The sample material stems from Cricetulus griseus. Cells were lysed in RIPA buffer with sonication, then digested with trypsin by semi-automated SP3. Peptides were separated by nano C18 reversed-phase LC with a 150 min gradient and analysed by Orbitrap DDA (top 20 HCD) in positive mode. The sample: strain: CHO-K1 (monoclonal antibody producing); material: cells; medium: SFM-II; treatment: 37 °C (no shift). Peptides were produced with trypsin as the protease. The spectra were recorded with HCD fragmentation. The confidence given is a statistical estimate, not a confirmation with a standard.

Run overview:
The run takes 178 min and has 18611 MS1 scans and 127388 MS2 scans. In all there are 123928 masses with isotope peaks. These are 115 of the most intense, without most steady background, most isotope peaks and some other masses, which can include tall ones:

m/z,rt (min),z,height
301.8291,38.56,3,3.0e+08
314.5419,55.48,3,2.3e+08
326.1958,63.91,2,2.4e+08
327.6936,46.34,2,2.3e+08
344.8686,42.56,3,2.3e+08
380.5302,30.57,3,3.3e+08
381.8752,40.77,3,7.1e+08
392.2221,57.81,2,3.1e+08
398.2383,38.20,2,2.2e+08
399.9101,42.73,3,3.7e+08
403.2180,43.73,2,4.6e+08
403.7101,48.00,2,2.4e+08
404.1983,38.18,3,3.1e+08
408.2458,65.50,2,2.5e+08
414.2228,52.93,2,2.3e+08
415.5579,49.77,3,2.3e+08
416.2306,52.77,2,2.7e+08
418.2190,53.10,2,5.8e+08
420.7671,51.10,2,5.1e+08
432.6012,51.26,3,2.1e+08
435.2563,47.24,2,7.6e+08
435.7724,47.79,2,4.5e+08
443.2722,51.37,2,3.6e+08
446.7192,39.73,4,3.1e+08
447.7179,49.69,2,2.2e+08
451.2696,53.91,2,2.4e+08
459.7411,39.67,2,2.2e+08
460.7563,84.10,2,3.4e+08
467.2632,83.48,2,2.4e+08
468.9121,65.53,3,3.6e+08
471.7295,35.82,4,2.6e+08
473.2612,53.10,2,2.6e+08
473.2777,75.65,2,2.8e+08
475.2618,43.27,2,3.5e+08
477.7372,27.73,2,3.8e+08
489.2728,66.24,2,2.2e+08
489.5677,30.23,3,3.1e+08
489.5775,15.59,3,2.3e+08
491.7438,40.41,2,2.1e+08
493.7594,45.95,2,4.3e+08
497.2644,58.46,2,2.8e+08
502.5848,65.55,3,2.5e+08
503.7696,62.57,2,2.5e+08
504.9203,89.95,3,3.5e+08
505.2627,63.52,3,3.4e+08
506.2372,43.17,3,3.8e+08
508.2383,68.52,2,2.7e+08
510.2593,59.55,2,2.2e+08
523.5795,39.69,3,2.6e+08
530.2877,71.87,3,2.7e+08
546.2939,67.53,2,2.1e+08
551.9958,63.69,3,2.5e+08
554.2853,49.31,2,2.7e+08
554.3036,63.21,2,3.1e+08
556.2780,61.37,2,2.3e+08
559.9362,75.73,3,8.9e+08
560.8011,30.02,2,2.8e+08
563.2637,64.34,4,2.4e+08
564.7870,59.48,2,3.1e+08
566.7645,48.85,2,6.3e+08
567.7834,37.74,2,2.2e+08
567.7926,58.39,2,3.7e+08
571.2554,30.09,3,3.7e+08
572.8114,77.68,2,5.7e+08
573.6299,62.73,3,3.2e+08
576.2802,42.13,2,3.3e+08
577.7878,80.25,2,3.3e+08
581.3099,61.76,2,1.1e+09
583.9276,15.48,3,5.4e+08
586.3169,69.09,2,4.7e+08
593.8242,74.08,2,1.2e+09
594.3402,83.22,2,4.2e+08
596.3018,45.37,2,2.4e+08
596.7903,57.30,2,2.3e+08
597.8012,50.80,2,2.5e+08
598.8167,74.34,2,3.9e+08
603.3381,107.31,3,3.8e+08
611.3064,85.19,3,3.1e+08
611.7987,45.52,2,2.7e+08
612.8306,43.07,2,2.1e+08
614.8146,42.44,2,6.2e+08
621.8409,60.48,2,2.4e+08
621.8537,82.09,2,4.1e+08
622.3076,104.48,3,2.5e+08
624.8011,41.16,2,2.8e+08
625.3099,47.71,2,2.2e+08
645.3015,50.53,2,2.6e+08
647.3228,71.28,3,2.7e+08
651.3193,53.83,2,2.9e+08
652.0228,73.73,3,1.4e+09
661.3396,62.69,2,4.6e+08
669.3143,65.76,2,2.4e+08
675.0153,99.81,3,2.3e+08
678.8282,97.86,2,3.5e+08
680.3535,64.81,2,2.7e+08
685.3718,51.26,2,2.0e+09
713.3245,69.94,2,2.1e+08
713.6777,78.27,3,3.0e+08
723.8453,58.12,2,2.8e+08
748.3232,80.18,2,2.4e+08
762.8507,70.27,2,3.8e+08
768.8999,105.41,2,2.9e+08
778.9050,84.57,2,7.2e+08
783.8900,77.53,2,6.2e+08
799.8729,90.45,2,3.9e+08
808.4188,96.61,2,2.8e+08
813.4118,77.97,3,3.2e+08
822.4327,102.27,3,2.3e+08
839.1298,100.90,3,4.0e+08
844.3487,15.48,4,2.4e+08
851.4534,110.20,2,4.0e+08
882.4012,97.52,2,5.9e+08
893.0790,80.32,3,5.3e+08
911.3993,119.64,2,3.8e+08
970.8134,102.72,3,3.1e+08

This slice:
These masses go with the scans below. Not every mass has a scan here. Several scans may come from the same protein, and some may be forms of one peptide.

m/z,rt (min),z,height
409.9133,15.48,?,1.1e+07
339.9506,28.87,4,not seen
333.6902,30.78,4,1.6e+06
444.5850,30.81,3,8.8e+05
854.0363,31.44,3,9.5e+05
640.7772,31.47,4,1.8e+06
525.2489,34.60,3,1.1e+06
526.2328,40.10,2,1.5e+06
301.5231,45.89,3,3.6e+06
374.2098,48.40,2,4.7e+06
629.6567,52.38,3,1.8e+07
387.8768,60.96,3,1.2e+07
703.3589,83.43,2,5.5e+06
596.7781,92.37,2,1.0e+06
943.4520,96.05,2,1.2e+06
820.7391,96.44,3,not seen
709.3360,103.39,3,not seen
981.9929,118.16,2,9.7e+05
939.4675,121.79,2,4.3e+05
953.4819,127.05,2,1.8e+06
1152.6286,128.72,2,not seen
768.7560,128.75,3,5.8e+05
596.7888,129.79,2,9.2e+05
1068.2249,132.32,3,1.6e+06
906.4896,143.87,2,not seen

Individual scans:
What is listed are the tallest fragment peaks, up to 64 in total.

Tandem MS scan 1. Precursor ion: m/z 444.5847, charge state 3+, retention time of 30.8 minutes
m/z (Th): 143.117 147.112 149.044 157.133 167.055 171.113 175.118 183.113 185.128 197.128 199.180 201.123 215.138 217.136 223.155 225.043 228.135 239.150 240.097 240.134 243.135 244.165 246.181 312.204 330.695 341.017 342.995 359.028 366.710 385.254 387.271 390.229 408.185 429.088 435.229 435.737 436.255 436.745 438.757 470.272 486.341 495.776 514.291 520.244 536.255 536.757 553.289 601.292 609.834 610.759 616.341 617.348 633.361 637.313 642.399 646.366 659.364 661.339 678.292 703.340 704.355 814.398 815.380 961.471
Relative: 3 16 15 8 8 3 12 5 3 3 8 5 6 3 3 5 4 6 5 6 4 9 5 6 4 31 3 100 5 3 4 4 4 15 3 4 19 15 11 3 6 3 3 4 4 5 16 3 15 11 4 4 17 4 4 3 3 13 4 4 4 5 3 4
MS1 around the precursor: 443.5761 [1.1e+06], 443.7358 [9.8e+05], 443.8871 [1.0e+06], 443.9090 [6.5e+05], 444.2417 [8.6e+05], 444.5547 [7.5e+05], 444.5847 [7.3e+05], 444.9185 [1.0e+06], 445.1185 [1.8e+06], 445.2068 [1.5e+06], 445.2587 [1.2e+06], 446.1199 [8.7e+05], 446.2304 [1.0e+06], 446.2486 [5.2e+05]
Leading candidate: LLDNPHKEPLR
Confidence: fairly high
Source protein: ADP-ribosylation factor-binding protein GGA2 isoform X4 (LOC100754853, A0A8C2MHD1)
Explained peaks: 175.118 y1; 385.254 y3; 514.291 y4; 642.399 y5; 390.229 y6^2; 438.757 y7^2; 495.776 y8^2; 609.834 y10^2; 553.289 b5; 199.180 a2

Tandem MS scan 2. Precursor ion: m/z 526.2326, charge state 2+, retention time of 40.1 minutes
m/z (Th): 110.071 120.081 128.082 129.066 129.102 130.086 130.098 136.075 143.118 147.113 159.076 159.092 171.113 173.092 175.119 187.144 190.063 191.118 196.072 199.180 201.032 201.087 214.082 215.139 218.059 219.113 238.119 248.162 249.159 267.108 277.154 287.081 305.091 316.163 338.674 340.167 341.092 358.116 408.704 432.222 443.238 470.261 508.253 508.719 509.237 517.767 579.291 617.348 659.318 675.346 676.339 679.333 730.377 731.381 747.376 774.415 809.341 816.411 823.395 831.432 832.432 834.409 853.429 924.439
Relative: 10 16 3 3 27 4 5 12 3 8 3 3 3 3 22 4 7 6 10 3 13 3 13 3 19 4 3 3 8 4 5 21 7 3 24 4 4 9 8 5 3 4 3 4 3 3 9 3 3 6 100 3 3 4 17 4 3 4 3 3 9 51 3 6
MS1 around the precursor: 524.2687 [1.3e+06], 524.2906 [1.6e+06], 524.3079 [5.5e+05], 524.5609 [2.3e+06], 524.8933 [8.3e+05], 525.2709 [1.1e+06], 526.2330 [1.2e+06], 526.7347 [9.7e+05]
Leading candidate: GC[Carbamidomethyl]SAPFAADR
Confidence: high
Source protein: Branched-chain-amino-acid aminotransferase (Bcat1, A0A8C2M2P4)
Explained peaks: 175.119 y1; 432.222 y4; 579.291 y5; 676.339 y6; 338.674 y6^2; 747.376 y7; 834.409 y8; 218.059 b2; 305.091 b3; 659.318 y6-NH3; 408.704 y8-H2O^2; 287.081 b3-H2O; 358.116 b4-H2O; 190.063 a2; 159.076 internal SA; 191.118 internal FA-CO; 219.113 internal FA; 316.163 internal APF; 120.081 Imm-F

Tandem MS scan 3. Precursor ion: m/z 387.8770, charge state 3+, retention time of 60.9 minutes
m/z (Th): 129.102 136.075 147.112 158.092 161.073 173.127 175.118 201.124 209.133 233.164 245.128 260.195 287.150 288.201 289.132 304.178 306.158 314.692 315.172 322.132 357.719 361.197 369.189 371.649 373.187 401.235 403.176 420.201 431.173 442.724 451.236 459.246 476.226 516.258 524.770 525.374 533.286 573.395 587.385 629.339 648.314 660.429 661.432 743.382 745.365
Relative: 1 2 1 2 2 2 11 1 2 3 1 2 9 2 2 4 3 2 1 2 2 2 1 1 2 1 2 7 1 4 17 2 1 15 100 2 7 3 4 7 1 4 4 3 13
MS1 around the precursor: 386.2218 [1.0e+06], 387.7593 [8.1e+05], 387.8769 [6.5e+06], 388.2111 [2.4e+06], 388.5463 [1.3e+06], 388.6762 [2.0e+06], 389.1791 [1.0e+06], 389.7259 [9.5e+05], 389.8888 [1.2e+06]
Leading candidate: LFRPDLNMR
Confidence: high
Source protein: Branched-chain-amino-acid aminotransferase (Bcat1, A0A8C2M2P4)
Explained peaks: 175.118 y1; 306.158 y2; 420.201 y3; 533.286 y4; 648.314 y5; 745.365 y6; 373.187 y6^2; 451.236 y7^2; 524.770 y8^2; 209.133 b3^2; 629.339 b5; 315.172 b5^2; 158.092 y1-NH3; 289.132 y2-NH3; 403.176 y3-NH3; 516.258 y4-NH3; 442.724 y7-NH3^2; 233.164 a2; 304.178 internal FR; 369.189 internal RPD

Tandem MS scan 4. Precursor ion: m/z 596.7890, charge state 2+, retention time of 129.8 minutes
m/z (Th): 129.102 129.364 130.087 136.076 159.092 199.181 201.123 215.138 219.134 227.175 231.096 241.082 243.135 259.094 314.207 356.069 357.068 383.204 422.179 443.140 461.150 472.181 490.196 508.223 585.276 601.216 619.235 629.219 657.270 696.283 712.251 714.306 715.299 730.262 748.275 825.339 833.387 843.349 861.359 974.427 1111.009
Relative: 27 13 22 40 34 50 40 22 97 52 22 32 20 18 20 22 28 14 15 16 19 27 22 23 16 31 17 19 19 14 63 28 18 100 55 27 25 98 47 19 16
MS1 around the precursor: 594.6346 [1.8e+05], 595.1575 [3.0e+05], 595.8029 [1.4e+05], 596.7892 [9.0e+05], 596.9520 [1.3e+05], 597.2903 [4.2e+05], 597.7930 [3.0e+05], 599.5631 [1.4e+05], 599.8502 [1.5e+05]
Leading candidate: EESDWTILLS
Confidence: high
Source protein: Branched-chain-amino-acid aminotransferase (Bcat1, A0A8C2M2P4)
Explained peaks: 219.134 y2; 259.094 b2; 461.150 b4; 748.275 b6; 861.359 b7; 201.123 y2-H2O; 314.207 y3-H2O; 241.082 b2-H2O; 443.140 b4-H2O; 629.219 b5-H2O; 730.262 b6-H2O; 843.349 b7-H2O; 231.096 a2; 199.181 internal IL-CO; 215.138 internal TI; 227.175 internal IL; 159.092 Imm-W

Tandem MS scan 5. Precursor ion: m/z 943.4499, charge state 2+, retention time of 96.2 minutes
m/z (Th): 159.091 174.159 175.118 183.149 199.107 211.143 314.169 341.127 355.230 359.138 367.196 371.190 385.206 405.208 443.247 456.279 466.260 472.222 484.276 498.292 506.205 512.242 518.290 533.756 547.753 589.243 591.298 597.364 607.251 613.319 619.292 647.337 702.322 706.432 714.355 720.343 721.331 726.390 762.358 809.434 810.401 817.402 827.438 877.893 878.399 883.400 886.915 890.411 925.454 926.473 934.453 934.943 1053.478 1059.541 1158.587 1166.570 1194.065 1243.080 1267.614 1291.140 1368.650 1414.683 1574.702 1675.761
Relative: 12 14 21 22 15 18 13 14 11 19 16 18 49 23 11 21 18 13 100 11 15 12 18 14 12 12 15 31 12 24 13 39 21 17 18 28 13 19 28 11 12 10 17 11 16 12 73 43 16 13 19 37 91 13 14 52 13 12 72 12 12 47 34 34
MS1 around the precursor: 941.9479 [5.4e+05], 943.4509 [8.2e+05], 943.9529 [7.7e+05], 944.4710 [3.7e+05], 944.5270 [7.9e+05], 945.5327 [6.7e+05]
Leading candidate: IPTC[Carbamidomethyl]FTLYQDEITER
Confidence: high
Source protein: Autophagy protein 5 (Atg5, A0A9J7GRF0)
Explained peaks: 175.118 y1; 405.208 y3; 518.290 y4; 647.337 y5; 762.358 y6; 890.411 y7; 1053.478 y8; 1166.570 y9; 1267.614 y10; 1414.683 y11; 1574.702 y12; 1675.761 y13; 886.915 y14^2; 211.143 b2; 472.222 b4; 619.292 b5; 720.343 b6; 877.893 y14-H2O^2; 878.399 y14-NH3^2; 702.322 b6-H2O; 183.149 a2; 591.298 a5; 934.453 prec-H2O^2; 934.943 prec-NH3^2; 199.107 internal PT; 341.127 internal PTC[Carbamidomethyl]-H2O; 359.138 internal PTC[Carbamidomethyl]; 506.205 internal PTC[Carbamidomethyl]F; 607.251 internal PTC[Carbamidomethyl]FT

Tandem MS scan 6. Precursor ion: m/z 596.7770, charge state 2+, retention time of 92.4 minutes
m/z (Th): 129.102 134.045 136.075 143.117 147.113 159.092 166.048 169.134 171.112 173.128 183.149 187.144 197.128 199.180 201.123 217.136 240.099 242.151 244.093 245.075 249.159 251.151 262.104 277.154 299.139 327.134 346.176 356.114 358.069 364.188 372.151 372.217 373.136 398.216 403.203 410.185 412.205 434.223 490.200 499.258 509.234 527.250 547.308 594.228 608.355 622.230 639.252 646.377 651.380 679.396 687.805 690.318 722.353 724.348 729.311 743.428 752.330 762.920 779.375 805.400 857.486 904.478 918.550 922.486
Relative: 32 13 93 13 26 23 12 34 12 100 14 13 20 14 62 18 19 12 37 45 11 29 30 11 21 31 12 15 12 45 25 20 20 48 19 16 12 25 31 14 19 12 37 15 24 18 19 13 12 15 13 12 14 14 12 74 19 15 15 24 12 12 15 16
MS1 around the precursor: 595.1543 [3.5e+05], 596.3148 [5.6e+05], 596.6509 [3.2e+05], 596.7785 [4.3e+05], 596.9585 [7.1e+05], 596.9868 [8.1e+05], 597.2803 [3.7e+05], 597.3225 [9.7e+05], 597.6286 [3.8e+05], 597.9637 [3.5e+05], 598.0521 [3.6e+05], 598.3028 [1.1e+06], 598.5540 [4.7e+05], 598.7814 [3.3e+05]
Leading candidate: unassigned

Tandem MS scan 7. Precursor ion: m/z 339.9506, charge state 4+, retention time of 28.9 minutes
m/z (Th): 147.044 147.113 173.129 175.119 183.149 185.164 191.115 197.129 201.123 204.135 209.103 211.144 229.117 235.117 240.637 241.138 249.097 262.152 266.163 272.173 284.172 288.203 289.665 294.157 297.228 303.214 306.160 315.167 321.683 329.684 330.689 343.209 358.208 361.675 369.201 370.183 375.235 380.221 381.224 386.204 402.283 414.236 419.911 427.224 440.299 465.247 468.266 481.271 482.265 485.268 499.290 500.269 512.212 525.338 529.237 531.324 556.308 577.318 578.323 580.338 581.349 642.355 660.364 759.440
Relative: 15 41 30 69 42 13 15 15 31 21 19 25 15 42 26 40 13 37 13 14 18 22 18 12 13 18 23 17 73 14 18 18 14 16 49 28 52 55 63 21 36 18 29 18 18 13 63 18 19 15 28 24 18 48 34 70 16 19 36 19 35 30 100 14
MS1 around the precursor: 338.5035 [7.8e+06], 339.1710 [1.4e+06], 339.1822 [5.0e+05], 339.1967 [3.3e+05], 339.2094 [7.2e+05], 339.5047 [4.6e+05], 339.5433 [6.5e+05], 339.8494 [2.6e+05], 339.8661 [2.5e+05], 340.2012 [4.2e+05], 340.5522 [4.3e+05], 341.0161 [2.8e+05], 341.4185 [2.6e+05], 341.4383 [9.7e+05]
Leading candidate: VKQELVEEVRK
Confidence: high
Source protein: Vasodilator-stimulated phosphoprotein (Vasp, A0A9J7JY26)
Explained peaks: 147.113 y1; 303.214 y2; 402.283 y3; 531.324 y4; 266.163 y4^2; 660.364 y5; 330.689 y5^2; 759.440 y6; 380.221 y6^2; 419.911 y10^3; 485.268 b4; 642.355 y5-H2O; 321.683 y5-H2O^2; 556.308 y9-H2O^2; 211.144 b2-NH3; 580.338 b5-H2O; 386.204 internal KQE; 499.290 internal KQEL

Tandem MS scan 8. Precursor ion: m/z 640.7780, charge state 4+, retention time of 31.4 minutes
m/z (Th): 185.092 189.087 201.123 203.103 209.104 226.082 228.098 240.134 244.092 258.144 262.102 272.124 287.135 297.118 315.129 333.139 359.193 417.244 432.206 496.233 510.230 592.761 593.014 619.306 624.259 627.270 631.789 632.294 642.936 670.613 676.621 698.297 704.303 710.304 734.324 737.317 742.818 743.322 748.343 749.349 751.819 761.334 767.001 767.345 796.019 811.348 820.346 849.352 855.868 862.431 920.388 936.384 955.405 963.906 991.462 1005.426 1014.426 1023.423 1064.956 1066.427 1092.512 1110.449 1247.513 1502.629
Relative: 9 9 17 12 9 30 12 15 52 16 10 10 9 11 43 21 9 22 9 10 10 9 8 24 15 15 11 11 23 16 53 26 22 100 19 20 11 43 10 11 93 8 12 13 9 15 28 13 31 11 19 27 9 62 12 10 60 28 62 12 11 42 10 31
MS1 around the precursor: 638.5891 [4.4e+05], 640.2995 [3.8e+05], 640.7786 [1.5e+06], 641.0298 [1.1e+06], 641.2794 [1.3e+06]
Leading candidate: SSSAVTTSEAHPSAHSSSDDSDLER
Confidence: high
Source protein: Vasodilator-stimulated phosphoprotein (Vasp, A0A9J7JY26)
Explained peaks: 417.244 y3; 619.306 y5; 734.324 y6; 849.352 y7; 936.384 y8; 1023.423 y9; 1110.449 y10; 1247.513 y11; 624.259 y11^2; 1502.629 y14; 751.819 y14^2; 820.346 y15^2; 855.868 y16^2; 920.388 y17^2; 963.906 y18^2; 642.936 y18^3; 1014.426 y19^2; 676.621 y19^3; 1064.956 y20^2; 710.304 y20^3; 743.322 y21^3; 767.001 y22^3; 796.019 y23^3; 262.102 b3; 333.139 b4; 432.206 b5; 287.135 y2-NH3; 742.818 y14-H2O^2; 811.348 y15-H2O^2; 955.405 y18-NH3^2; 244.092 b3-H2O; 315.129 b4-H2O; 185.092 internal PS; 189.087 internal TS; 201.123 internal VT; 203.103 internal TT; 209.104 internal AH; 240.134 internal SAV-H2O; 258.144 internal SAV; 359.193 internal SAVT

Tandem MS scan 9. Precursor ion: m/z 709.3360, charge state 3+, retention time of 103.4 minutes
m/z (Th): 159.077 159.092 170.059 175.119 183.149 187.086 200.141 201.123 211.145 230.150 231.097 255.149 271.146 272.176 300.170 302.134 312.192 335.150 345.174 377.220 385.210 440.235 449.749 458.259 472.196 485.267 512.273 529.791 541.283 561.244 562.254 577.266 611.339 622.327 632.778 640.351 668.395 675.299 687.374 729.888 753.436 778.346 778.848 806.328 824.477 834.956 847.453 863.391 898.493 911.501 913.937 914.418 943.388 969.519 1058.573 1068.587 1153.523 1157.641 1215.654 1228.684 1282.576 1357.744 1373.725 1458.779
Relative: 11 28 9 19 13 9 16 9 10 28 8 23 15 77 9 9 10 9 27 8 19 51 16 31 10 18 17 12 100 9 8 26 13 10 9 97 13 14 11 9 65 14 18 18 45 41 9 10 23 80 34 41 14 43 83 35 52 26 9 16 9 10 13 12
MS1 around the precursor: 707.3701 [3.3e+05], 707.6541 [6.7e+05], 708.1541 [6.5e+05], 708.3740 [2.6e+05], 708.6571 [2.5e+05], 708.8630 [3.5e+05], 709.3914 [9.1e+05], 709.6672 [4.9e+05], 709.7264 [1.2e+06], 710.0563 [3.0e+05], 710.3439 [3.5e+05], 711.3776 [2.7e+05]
Leading candidate: WITGLSWEPLHMNPEC[Carbamidomethyl]R
Confidence: high
Source protein: Notchless protein homolog 1 (Nle1, A0A8C2LPZ9)
Explained peaks: 175.119 y1; 335.150 y2; 561.244 y4; 675.299 y5; 806.328 y6; 943.388 y7; 472.196 y7^2; 1153.523 y9; 577.266 y9^2; 1282.576 y10; 778.346 y12^2; 863.391 y14^2; 300.170 b2; 632.778 y10-H2O^2; 440.235 b4-H2O; 640.351 b6-H2O; 272.176 a2; 159.092 Imm-W; 778.848 y12^2 isotope
Probable co-eluting peptide: TKDLPITEAVFSALVTGHAR [z=3] - 230.150 b2; 345.174 b3; 458.259 b4; 541.283 y5; 668.395 b6; 753.436 y7; 824.477 y8; 898.493 b8; 911.501 y9; 969.519 b9; 1058.573 y10; 1157.641 y11; 1228.684 y12; 1373.725 b13; 1458.779 y14

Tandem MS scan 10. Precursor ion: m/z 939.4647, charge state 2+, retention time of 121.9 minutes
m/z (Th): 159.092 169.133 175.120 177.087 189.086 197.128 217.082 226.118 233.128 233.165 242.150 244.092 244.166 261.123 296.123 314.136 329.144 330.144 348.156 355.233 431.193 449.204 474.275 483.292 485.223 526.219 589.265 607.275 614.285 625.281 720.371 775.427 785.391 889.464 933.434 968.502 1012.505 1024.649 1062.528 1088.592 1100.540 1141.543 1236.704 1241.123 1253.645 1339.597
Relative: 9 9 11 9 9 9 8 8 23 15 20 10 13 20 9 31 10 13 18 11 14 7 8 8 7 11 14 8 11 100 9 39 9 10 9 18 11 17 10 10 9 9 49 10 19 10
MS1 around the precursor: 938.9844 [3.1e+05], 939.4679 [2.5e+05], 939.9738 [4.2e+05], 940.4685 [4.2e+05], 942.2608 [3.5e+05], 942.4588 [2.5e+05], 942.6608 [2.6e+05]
Leading candidate: QLIQIDQEWVPYSTSA
Confidence: medium
Source protein: Branched-chain-amino-acid aminotransferase (Bcat1, A0A8C2M2P4), if the peptide is right
Explained peaks: 177.087 y2; 625.281 y6; 242.150 b2; 355.233 b3; 483.292 b4; 968.502 b8; 1253.645 b10; 607.275 y6-H2O; 330.144 internal PYS-H2O; 348.156 internal PYS; 449.204 internal PYST; 159.092 Imm-W

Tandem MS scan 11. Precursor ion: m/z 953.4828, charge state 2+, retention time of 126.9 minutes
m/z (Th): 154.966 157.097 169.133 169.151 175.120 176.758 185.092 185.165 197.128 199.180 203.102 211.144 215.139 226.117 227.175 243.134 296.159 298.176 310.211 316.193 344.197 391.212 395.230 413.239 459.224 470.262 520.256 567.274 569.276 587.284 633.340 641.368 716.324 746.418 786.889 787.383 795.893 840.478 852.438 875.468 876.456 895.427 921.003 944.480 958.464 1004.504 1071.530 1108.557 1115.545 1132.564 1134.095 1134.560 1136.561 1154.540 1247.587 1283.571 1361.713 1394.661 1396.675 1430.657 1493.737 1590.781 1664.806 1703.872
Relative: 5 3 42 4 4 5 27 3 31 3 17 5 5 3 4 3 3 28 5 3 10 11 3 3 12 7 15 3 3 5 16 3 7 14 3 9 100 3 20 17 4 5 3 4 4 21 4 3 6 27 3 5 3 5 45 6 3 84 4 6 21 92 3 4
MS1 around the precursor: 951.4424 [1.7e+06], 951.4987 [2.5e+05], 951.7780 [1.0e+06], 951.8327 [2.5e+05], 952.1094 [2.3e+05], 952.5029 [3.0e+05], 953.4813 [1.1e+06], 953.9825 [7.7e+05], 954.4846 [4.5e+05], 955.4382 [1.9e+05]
Leading candidate: TTLPVFDQEELLECIR
Confidence: high
Source protein: Branched-chain-amino-acid aminotransferase (Bcat1, A0A8C2M2P4)
Explained peaks: 175.120 y1; 391.212 y3; 520.256 y4; 633.340 y5; 746.418 y6; 875.468 y7; 1004.504 y8; 1132.564 y9; 1247.587 y10; 1394.661 y11; 1493.737 y12; 1590.781 y13; 795.893 y13^2; 1703.872 y14; 852.438 y14^2; 203.102 b2; 316.193 b3; 413.239 b4; 1115.545 y9-NH3; 786.889 y13-H2O^2; 787.383 y13-NH3^2; 185.092 b2-H2O; 298.176 b3-H2O; 395.230 b4-H2O; 641.368 b6-H2O; 944.480 prec-H2O^2; 169.133 internal PV-CO; 197.128 internal PV; 199.180 internal LL-CO; 211.144 internal LP; 215.139 internal TL; 227.175 internal LL; 243.134 internal EL; 310.211 internal LPV; 344.197 internal PVF; 459.224 internal PVFD; 587.284 internal PVFDQ; 716.324 internal PVFDQE

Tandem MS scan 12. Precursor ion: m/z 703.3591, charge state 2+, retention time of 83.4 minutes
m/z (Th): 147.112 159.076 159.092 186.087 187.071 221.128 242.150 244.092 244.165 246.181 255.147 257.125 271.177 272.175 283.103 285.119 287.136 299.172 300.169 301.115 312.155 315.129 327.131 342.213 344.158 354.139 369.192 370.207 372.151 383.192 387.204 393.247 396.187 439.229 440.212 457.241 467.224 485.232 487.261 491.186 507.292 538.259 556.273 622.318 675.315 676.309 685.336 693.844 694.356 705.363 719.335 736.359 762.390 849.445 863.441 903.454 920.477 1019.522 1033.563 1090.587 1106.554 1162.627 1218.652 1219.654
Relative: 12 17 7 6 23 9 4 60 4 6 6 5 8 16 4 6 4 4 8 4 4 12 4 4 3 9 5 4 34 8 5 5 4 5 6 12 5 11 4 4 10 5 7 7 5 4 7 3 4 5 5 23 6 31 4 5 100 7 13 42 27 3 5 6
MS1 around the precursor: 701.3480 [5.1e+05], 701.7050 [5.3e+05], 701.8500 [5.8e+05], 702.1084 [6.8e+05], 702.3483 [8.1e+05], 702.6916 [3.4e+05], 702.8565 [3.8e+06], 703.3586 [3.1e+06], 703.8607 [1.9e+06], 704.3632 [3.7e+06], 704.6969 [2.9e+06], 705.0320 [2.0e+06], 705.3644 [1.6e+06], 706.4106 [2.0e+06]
Leading candidate: WLSVGTGPQAFSR
Confidence: fairly high
Source protein: Vasodilator-stimulated phosphoprotein (Vasp, A0A9J7JY26)
Explained peaks: 705.363 y6; 762.390 y7; 863.441 y8; 1019.522 y10; 1106.554 y11; 1219.654 y12; 300.169 b2; 387.204 b3; 369.192 b3-H2O; 272.175 a2; 694.356 prec-H2O^2; 159.092 Imm-W

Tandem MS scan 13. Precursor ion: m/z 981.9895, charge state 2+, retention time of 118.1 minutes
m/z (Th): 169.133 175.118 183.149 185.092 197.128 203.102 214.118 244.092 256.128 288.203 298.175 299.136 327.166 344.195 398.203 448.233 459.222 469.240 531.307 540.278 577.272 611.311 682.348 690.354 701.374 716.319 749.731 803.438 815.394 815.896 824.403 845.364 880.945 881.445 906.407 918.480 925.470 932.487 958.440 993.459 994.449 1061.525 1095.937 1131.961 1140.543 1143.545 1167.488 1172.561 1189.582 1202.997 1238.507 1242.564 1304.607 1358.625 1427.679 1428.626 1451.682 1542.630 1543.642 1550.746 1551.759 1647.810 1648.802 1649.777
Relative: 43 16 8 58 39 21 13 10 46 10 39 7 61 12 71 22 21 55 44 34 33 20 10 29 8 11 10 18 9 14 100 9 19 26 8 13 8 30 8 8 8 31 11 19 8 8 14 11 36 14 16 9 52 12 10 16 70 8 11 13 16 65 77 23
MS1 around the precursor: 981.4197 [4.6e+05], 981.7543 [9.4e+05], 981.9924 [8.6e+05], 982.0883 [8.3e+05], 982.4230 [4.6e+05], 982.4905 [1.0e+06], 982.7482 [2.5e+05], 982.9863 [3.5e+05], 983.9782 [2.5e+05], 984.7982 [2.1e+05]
Compared with scan 11, the neutral mass is about 57.01 Da heavier. Recurring here: that scan's b2 and y1. Shifted by that mass: that scan's y3 to 448.233, y4 to 577.272, y5 to 690.354, y6 to 803.438, y7 to 932.487.
Leading candidate: TTLPVFDQEELLEC[Carbamidomethyl]IR
Confidence: high
Source protein: Branched-chain-amino-acid aminotransferase (Bcat1, A0A8C2M2P4)
Explained peaks: 175.118 y1; 288.203 y2; 448.233 y3; 577.272 y4; 690.354 y5; 803.438 y6; 932.487 y7; 1061.525 y8; 1189.582 y9; 1304.607 y10; 1451.682 y11; 1550.746 y12; 1647.810 y13; 824.403 y13^2; 880.945 y14^2; 203.102 b2; 1172.561 y9-NH3; 815.394 y13-H2O^2; 815.896 y13-NH3^2; 185.092 b2-H2O; 298.175 b3-H2O; 169.133 internal PV-CO; 197.128 internal PV; 244.092 internal DQ; 344.195 internal PVF; 459.222 internal PVFD; 716.319 internal PVFDQE; 881.445 y14^2 isotope; 1551.759 y12 isotope; 1648.802 y13 isotope

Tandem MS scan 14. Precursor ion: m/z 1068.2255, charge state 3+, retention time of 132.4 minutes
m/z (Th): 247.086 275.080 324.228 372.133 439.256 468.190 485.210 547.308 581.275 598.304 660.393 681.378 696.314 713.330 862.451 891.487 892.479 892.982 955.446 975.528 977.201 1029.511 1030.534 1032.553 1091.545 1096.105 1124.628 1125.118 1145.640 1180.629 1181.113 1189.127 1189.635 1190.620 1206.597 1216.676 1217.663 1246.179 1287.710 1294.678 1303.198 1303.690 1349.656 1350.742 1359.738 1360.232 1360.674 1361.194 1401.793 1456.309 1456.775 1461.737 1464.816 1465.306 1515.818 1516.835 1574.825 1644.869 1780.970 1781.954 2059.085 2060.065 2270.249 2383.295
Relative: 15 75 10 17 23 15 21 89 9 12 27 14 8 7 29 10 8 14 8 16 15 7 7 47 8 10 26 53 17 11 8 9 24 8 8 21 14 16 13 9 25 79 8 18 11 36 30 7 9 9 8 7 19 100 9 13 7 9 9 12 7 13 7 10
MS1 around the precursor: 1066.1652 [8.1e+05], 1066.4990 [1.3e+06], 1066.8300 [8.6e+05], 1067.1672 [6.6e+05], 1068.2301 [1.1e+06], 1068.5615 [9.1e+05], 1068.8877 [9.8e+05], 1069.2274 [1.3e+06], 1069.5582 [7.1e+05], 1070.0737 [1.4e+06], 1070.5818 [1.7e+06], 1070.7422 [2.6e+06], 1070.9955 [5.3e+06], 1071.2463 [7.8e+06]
Leading candidate: NC[Carbamidomethyl]PLIDLEGPSLLHQDLAALGISDIPTTTK
Confidence: high
Source protein: ADP-ribosylation factor-binding protein GGA2 isoform X4 (LOC100754853, A0A8C2MHD1)
Explained peaks: 547.308 y5; 660.393 y6; 862.451 y8; 975.528 y9; 1032.553 y10; 1145.640 y11; 1216.676 y12; 1287.710 y13; 1515.818 y15; 1780.970 y17; 1096.105 y21^2; 1124.628 y22^2; 1189.127 y23^2; 1303.198 y25^2; 1359.738 y26^2; 1464.816 y28^2; 275.080 b2; 372.133 b3; 485.210 b4; 598.304 b5; 713.330 b6; 955.446 b8; 1029.511 b19^2; 1180.629 y23-NH3^2; 1294.678 y25-NH3^2; 1350.742 y26-H2O^2; 1456.309 y28-NH3^2; 468.190 b4-NH3; 581.275 b5-NH3; 696.314 b6-NH3; 247.086 a2; 324.228 internal PLI; 439.256 internal PLID; 681.378 internal PLIDLE; 1189.635 y23^2 isotope

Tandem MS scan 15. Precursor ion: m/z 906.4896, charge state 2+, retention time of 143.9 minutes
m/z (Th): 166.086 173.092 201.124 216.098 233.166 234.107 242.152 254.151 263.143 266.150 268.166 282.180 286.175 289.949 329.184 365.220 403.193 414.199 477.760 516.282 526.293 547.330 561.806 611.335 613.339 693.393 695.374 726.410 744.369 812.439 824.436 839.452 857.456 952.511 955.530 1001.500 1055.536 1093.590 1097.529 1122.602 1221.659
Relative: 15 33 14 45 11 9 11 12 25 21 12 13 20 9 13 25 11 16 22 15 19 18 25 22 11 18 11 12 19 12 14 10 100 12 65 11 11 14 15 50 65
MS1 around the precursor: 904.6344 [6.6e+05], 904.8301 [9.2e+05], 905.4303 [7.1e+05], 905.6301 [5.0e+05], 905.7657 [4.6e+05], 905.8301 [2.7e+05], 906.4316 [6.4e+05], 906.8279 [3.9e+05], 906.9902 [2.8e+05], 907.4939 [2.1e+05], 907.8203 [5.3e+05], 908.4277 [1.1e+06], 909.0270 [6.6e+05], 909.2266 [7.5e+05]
Leading candidate: LPAFSPLMPPAVISQML
Confidence: high
Source protein: ADP-ribosylation factor-binding protein GGA2 isoform X4 (LOC100754853, A0A8C2MHD1)
Explained peaks: 263.143 y2; 955.530 y9; 282.180 b3; 516.282 b5; 613.339 b6; 726.410 b7; 857.456 b8; 1122.602 b11; 1221.659 b12; 839.452 b8-H2O; 201.124 internal IS; 216.098 internal SQ; 266.150 internal PPA; 268.166 internal PAV; 329.184 internal ISQ; 365.220 internal PPAV

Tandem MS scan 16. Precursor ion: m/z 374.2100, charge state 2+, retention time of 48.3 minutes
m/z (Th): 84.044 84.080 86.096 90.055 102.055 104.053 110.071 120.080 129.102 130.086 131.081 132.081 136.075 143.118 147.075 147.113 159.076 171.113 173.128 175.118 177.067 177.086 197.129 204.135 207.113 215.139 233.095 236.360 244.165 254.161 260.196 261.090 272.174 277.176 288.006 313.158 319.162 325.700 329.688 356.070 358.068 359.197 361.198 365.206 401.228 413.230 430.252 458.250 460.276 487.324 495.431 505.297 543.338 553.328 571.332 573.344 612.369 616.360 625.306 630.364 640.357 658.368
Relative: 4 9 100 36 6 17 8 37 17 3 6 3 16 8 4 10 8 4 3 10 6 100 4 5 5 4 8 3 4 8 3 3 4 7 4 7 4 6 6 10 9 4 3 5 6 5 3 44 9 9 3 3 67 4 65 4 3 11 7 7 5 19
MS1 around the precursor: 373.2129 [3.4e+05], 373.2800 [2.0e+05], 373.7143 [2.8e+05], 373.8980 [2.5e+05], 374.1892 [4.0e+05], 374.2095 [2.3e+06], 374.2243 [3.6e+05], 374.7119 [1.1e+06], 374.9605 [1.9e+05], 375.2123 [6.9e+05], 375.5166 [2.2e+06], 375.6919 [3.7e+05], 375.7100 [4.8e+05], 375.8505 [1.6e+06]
Leading candidate: RPFGISA
Confidence: fairly high
Source protein: Proteasome subunit alpha type (Psma7, A0A3L7HJ58)
Explained peaks: 90.055 y1; 177.086 y2; 254.161 b2; 401.228 b3; 458.250 b4; 571.332 b5; 658.368 b6; 329.688 b6^2; 159.076 y2-H2O; 553.328 b5-H2O; 640.357 b6-H2O; 430.252 a4; 543.338 a5; 365.206 prec-H2O^2; 143.118 internal GI-CO; 171.113 internal GI; 86.096 Imm-L/I; 120.080 Imm-F

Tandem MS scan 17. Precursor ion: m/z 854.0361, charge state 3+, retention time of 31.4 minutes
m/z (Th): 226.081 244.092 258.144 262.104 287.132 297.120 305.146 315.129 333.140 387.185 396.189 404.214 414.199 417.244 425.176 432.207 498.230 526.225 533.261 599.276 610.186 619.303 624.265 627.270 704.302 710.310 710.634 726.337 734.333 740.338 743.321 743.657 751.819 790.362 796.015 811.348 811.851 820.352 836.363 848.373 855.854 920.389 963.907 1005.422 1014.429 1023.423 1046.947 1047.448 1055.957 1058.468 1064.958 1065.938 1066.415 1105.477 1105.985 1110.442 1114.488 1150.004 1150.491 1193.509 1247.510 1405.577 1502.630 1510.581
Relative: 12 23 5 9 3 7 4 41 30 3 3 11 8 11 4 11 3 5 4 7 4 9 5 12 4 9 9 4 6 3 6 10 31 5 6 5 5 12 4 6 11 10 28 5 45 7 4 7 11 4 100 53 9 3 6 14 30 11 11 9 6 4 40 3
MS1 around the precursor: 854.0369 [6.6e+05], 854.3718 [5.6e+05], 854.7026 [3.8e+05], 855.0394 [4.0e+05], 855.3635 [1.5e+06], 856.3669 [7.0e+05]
The same neutral mass as scan 8, in a different charge state and at about the same time. Shared peaks include scan 8's y14^2, y15^2, y16^2, y17^2, y18^2, y19^2, y20^2 and y23^3.
Leading candidate: SSSAVTTSEAHPSAHSSSDDSDLER
Confidence: high
Source protein: Vasodilator-stimulated phosphoprotein (Vasp, A0A9J7JY26)
Explained peaks: 417.244 y3; 619.303 y5; 734.333 y6; 425.176 y7^2; 1023.423 y9; 1110.442 y10; 1247.510 y11; 624.265 y11^2; 1405.577 y13; 1502.630 y14; 751.819 y14^2; 820.352 y15^2; 855.854 y16^2; 920.389 y17^2; 963.907 y18^2; 1014.429 y19^2; 1064.958 y20^2; 1114.488 y21^2; 1150.004 y22^2; 796.015 y23^3; 262.104 b3; 333.140 b4; 432.207 b5; 533.261 b6; 1058.468 b11; 1193.509 b24^2; 287.132 y2-NH3; 1005.422 y9-H2O; 811.348 y15-H2O^2; 1055.957 y20-H2O^2; 1105.477 y21-H2O^2; 1105.985 y21-NH3^2; 244.092 b3-H2O; 315.129 b4-H2O; 414.199 b5-H2O; 305.146 a4; 404.214 a5; 848.373 prec-NH3^3; 258.144 internal SAV; 811.851 y15-H2O^2 isotope

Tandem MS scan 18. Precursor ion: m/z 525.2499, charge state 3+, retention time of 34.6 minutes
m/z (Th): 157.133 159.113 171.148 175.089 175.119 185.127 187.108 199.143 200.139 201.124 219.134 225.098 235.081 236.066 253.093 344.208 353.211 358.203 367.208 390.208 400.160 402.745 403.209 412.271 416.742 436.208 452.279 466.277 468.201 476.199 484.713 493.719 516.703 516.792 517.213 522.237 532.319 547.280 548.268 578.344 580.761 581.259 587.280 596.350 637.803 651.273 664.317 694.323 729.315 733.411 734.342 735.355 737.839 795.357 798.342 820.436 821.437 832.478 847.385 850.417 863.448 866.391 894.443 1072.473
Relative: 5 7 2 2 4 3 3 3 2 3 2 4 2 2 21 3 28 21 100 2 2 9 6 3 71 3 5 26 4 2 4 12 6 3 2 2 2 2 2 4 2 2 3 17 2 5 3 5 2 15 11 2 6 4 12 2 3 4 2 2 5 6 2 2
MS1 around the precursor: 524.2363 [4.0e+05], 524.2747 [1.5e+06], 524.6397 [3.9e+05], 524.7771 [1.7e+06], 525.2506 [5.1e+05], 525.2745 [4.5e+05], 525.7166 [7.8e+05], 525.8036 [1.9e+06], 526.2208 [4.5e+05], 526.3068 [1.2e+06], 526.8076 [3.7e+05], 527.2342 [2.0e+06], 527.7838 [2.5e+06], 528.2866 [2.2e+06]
Leading candidate: VSNIQDENRDPMR
Confidence: fairly high
Source protein: Inner centromere protein (Incenp, A0A9J7FNU5)
Explained peaks: 175.119 y1; 403.209 y3; 580.761 y9^2; 694.323 y11^2; 737.839 y12^2; 187.108 b2; 159.113 a2; 581.259 y9^2 isotope

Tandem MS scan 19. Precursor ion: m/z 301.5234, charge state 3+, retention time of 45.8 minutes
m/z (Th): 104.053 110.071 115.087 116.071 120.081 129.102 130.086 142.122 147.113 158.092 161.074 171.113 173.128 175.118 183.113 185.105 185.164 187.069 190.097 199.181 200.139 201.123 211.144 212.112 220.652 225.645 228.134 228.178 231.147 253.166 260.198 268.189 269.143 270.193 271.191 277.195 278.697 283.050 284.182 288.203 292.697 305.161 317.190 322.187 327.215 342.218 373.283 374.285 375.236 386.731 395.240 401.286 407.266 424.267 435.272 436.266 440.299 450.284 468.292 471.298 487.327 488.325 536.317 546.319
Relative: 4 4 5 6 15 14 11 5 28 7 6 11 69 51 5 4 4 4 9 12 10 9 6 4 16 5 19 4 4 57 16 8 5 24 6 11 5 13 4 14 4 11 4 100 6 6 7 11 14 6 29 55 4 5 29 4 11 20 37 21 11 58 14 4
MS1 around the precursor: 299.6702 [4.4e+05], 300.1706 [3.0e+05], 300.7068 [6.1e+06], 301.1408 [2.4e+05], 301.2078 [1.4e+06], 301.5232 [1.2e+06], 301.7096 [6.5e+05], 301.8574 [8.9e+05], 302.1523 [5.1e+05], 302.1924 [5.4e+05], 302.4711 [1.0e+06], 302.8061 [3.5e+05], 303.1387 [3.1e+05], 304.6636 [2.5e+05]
Leading candidate: LRPTLFR
Confidence: high
Source protein: ADP-ribosylation factor-binding protein GGA2 isoform X4 (LOC100754853, A0A8C2MHD1)
Explained peaks: 175.118 y1; 322.187 y2; 435.272 y3; 536.317 y4; 317.190 y5^2; 395.240 y6^2; 270.193 b2; 468.292 b4; 158.092 y1-NH3; 305.161 y2-NH3; 386.731 y6-NH3^2; 253.166 b2-NH3; 450.284 b4-H2O; 225.645 b4-H2O^2; 440.299 a4; 120.081 Imm-F

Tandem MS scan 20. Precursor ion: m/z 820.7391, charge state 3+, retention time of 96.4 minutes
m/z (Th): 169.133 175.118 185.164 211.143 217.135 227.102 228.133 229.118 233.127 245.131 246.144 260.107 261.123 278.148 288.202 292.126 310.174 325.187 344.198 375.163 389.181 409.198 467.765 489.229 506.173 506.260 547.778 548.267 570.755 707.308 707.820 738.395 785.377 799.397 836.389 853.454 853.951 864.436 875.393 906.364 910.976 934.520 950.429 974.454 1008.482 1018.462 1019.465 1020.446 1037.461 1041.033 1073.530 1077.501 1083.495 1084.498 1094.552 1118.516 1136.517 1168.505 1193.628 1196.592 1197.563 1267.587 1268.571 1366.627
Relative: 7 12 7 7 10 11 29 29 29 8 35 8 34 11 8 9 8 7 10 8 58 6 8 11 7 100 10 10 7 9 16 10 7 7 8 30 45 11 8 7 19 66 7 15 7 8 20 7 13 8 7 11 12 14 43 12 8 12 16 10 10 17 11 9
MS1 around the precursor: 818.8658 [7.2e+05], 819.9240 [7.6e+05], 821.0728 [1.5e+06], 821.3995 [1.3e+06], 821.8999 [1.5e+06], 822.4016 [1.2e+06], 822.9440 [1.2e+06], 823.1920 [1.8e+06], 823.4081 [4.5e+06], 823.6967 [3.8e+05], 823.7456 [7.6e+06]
Leading candidate: VKEMFGSGTAC[Carbamidomethyl]VVC[Carbamidomethyl]PVSDILYK
Confidence: fairly high
Source protein: Branched-chain-amino-acid aminotransferase (Bcat1, A0A8C2M2P4)
Explained peaks: 310.174 y2; 738.395 y6; 934.520 y8; 467.765 y8^2; 1094.552 y9; 547.778 y9^2; 1193.628 y10; 836.389 b8; 1008.482 b10; 1168.505 b11; 1267.587 b12; 1366.627 b13; 1019.465 b19^2; 211.143 b2-NH3; 292.126 internal FGS; 389.181 internal KEM

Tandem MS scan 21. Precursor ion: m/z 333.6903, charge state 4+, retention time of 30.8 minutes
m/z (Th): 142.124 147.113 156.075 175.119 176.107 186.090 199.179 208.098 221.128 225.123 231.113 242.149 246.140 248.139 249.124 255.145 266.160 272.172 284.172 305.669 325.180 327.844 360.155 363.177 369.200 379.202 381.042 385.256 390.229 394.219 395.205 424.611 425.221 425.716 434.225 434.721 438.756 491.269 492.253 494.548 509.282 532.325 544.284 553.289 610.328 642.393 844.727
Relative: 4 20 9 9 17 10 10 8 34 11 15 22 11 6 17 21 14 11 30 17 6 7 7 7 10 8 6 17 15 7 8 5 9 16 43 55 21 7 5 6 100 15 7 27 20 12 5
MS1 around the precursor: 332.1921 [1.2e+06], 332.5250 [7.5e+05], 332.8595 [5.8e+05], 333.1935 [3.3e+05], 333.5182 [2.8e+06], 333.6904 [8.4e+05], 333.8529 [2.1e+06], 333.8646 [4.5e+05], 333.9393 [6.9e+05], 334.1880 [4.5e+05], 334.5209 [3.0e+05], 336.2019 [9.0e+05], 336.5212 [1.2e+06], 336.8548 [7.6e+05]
Same neutral mass as scan 1, at another charge and at about the same time. Shared peaks include scan 1's y1, y3, y5, y6^2 and y7^2.
Leading candidate: LLDNPHKEPLR
Confidence: high
Source protein: ADP-ribosylation factor-binding protein GGA2 isoform X4 (LOC100754853, A0A8C2MHD1)
Explained peaks: 175.119 y1; 385.256 y3; 642.393 y5; 390.229 y6^2; 438.756 y7^2; 369.200 y9^3; 544.284 y9-H2O^2; 199.179 a2

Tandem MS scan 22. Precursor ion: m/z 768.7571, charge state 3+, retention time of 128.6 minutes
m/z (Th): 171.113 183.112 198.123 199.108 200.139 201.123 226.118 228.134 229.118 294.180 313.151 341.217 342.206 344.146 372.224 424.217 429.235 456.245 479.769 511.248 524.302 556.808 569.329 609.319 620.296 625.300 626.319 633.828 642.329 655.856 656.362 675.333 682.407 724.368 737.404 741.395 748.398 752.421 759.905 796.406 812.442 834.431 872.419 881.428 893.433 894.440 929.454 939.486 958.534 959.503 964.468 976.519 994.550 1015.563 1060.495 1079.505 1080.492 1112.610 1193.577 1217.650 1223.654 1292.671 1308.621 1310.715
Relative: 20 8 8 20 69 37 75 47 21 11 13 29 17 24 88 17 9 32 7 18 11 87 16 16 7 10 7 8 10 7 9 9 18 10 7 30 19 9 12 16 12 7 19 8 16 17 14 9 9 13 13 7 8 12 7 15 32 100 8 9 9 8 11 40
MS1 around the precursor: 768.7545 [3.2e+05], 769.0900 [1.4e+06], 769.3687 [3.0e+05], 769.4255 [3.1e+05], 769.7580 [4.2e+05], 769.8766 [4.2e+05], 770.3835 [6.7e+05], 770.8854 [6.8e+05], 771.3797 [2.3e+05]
Leading candidate: NLLDLLSPQPTPGPLNYVPQK
Confidence: high
Source protein: ADP-ribosylation factor-binding protein GGA2 isoform X4 (LOC100754853, A0A8C2MHD1)
Explained peaks: 372.224 y3; 748.398 y6; 958.534 y8; 479.769 y8^2; 1015.563 y9; 1112.610 y10; 556.808 y10^2; 1310.715 y12; 655.856 y12^2; 228.134 b2; 341.217 b3; 456.245 b4; 569.329 b5; 682.407 b6; 994.550 b9; 759.905 y14-NH3^2; 752.421 b7-NH3; 200.139 a2; 171.113 internal PT-CO; 183.112 internal LS-H2O; 198.123 internal PQ-CO; 199.108 internal PT; 201.123 internal LS; 226.118 internal PQ; 229.118 internal LD; 313.151 internal SPQ; 424.217 internal PQPT; 429.235 internal DLLS; 642.329 internal PGPLNY; 656.362 y12^2 isotope

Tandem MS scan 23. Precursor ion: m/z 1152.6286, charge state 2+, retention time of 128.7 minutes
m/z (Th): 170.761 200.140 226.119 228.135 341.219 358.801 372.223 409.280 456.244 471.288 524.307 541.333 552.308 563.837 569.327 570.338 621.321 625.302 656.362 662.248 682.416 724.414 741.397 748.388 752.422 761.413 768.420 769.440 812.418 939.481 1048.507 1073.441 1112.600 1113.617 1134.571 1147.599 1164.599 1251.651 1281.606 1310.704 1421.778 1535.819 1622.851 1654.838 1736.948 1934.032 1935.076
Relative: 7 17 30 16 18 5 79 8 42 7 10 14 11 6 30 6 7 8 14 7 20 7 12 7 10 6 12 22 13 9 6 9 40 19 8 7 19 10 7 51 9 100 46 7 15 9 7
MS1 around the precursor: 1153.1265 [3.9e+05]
The same neutral mass as scan 22, in a different charge state and at about the same time. Shared peaks include that scan's b3, b4, b5, b6, y3, y6, y10 and y12.
Leading candidate: NLLDLLSPQPTPGPLNYVPQK
Confidence: high
Source protein: ADP-ribosylation factor-binding protein GGA2 isoform X4 (LOC100754853, A0A8C2MHD1)
Explained peaks: 372.223 y3; 471.288 y4; 748.388 y6; 1112.600 y10; 1310.704 y12; 1535.819 y14; 768.420 y14^2; 1622.851 y15; 228.135 b2; 341.219 b3; 456.244 b4; 569.327 b5; 682.416 b6; 769.440 b7; 552.308 b5-NH3; 752.422 b7-NH3; 200.140 a2; 541.333 a5; 226.119 internal PQ

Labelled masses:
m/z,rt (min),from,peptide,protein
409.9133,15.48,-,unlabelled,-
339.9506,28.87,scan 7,VKQELVEEVRK,Vasp
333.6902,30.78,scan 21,LLDNPHKEPLR,ADP-ribosylation factor-binding protein GGA2 isoform X4 (A0A8C2MHD1)
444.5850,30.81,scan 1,LLDNPHKEPLR,ADP-ribosylation factor-binding protein GGA2 isoform X4 (A0A8C2MHD1)
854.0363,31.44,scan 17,SSSAVTTSEAHPSAHSSSDDSDLER,Vasp
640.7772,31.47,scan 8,SSSAVTTSEAHPSAHSSSDDSDLER,Vasp
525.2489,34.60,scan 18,VSNIQDENRDPMR,Incenp
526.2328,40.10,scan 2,GC[Carbamidomethyl]SAPFAADR,Bcat1
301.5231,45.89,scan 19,LRPTLFR,ADP-ribosylation factor-binding protein GGA2 isoform X4 (A0A8C2MHD1)
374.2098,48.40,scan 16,RPFGISA,Psma7
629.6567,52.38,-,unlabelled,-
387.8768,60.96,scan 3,LFRPDLNMR,Bcat1
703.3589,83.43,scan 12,WLSVGTGPQAFSR,Vasp
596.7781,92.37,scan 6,unlabelled,-
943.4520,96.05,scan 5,IPTC[Carbamidomethyl]FTLYQDEITER,Atg5
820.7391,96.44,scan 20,VKEMFGSGTAC[Carbamidomethyl]VVC[Carbamidomethyl]PVSDILYK,Bcat1
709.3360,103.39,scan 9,WITGLSWEPLHMNPEC[Carbamidomethyl]R,Nle1
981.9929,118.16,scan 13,TTLPVFDQEELLEC[Carbamidomethyl]IR,Bcat1
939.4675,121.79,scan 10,QLIQIDQEWVPYSTSA (uncertain),"Bcat1, if the peptide is right"
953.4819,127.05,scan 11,TTLPVFDQEELLECIR,Bcat1
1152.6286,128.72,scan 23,NLLDLLSPQPTPGPLNYVPQK,ADP-ribosylation factor-binding protein GGA2 isoform X4 (A0A8C2MHD1)
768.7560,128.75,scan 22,NLLDLLSPQPTPGPLNYVPQK,ADP-ribosylation factor-binding protein GGA2 isoform X4 (A0A8C2MHD1)
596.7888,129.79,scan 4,EESDWTILLS,Bcat1
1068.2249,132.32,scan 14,NC[Carbamidomethyl]PLIDLEGPSLLHQDLAALGISDIPTTTK,ADP-ribosylation factor-binding protein GGA2 isoform X4 (A0A8C2MHD1)
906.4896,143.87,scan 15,LPAFSPLMPPAVISQML,ADP-ribosylation factor-binding protein GGA2 isoform X4 (A0A8C2MHD1)

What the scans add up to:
- Scans 1, 14, 15, 19, 21, 22 and 23: 5 peptides of ADP-ribosylation factor-binding protein GGA2 isoform X4 (LOC100754853, A0A8C2MHD1). These scans cover residues 278-284, 349-378, 409-429 and 546-573 of its 605 residues.
- Scans 2, 3, 4, 11, 13 and 20: 5 peptides of Branched-chain-amino-acid aminotransferase (Bcat1, A0A8C2M2P4). These scans cover residues 68-77, 170-178, 187-202, 385-406 and 437-446 of its 446 residues. Scan 10 may belong here too.
- Scans 7, 8, 12 and 17: 3 peptides of Vasodilator-stimulated phosphoprotein (Vasp, A0A9J7JY26). These scans cover residues 23-35 and 317-352 of its 375 residues.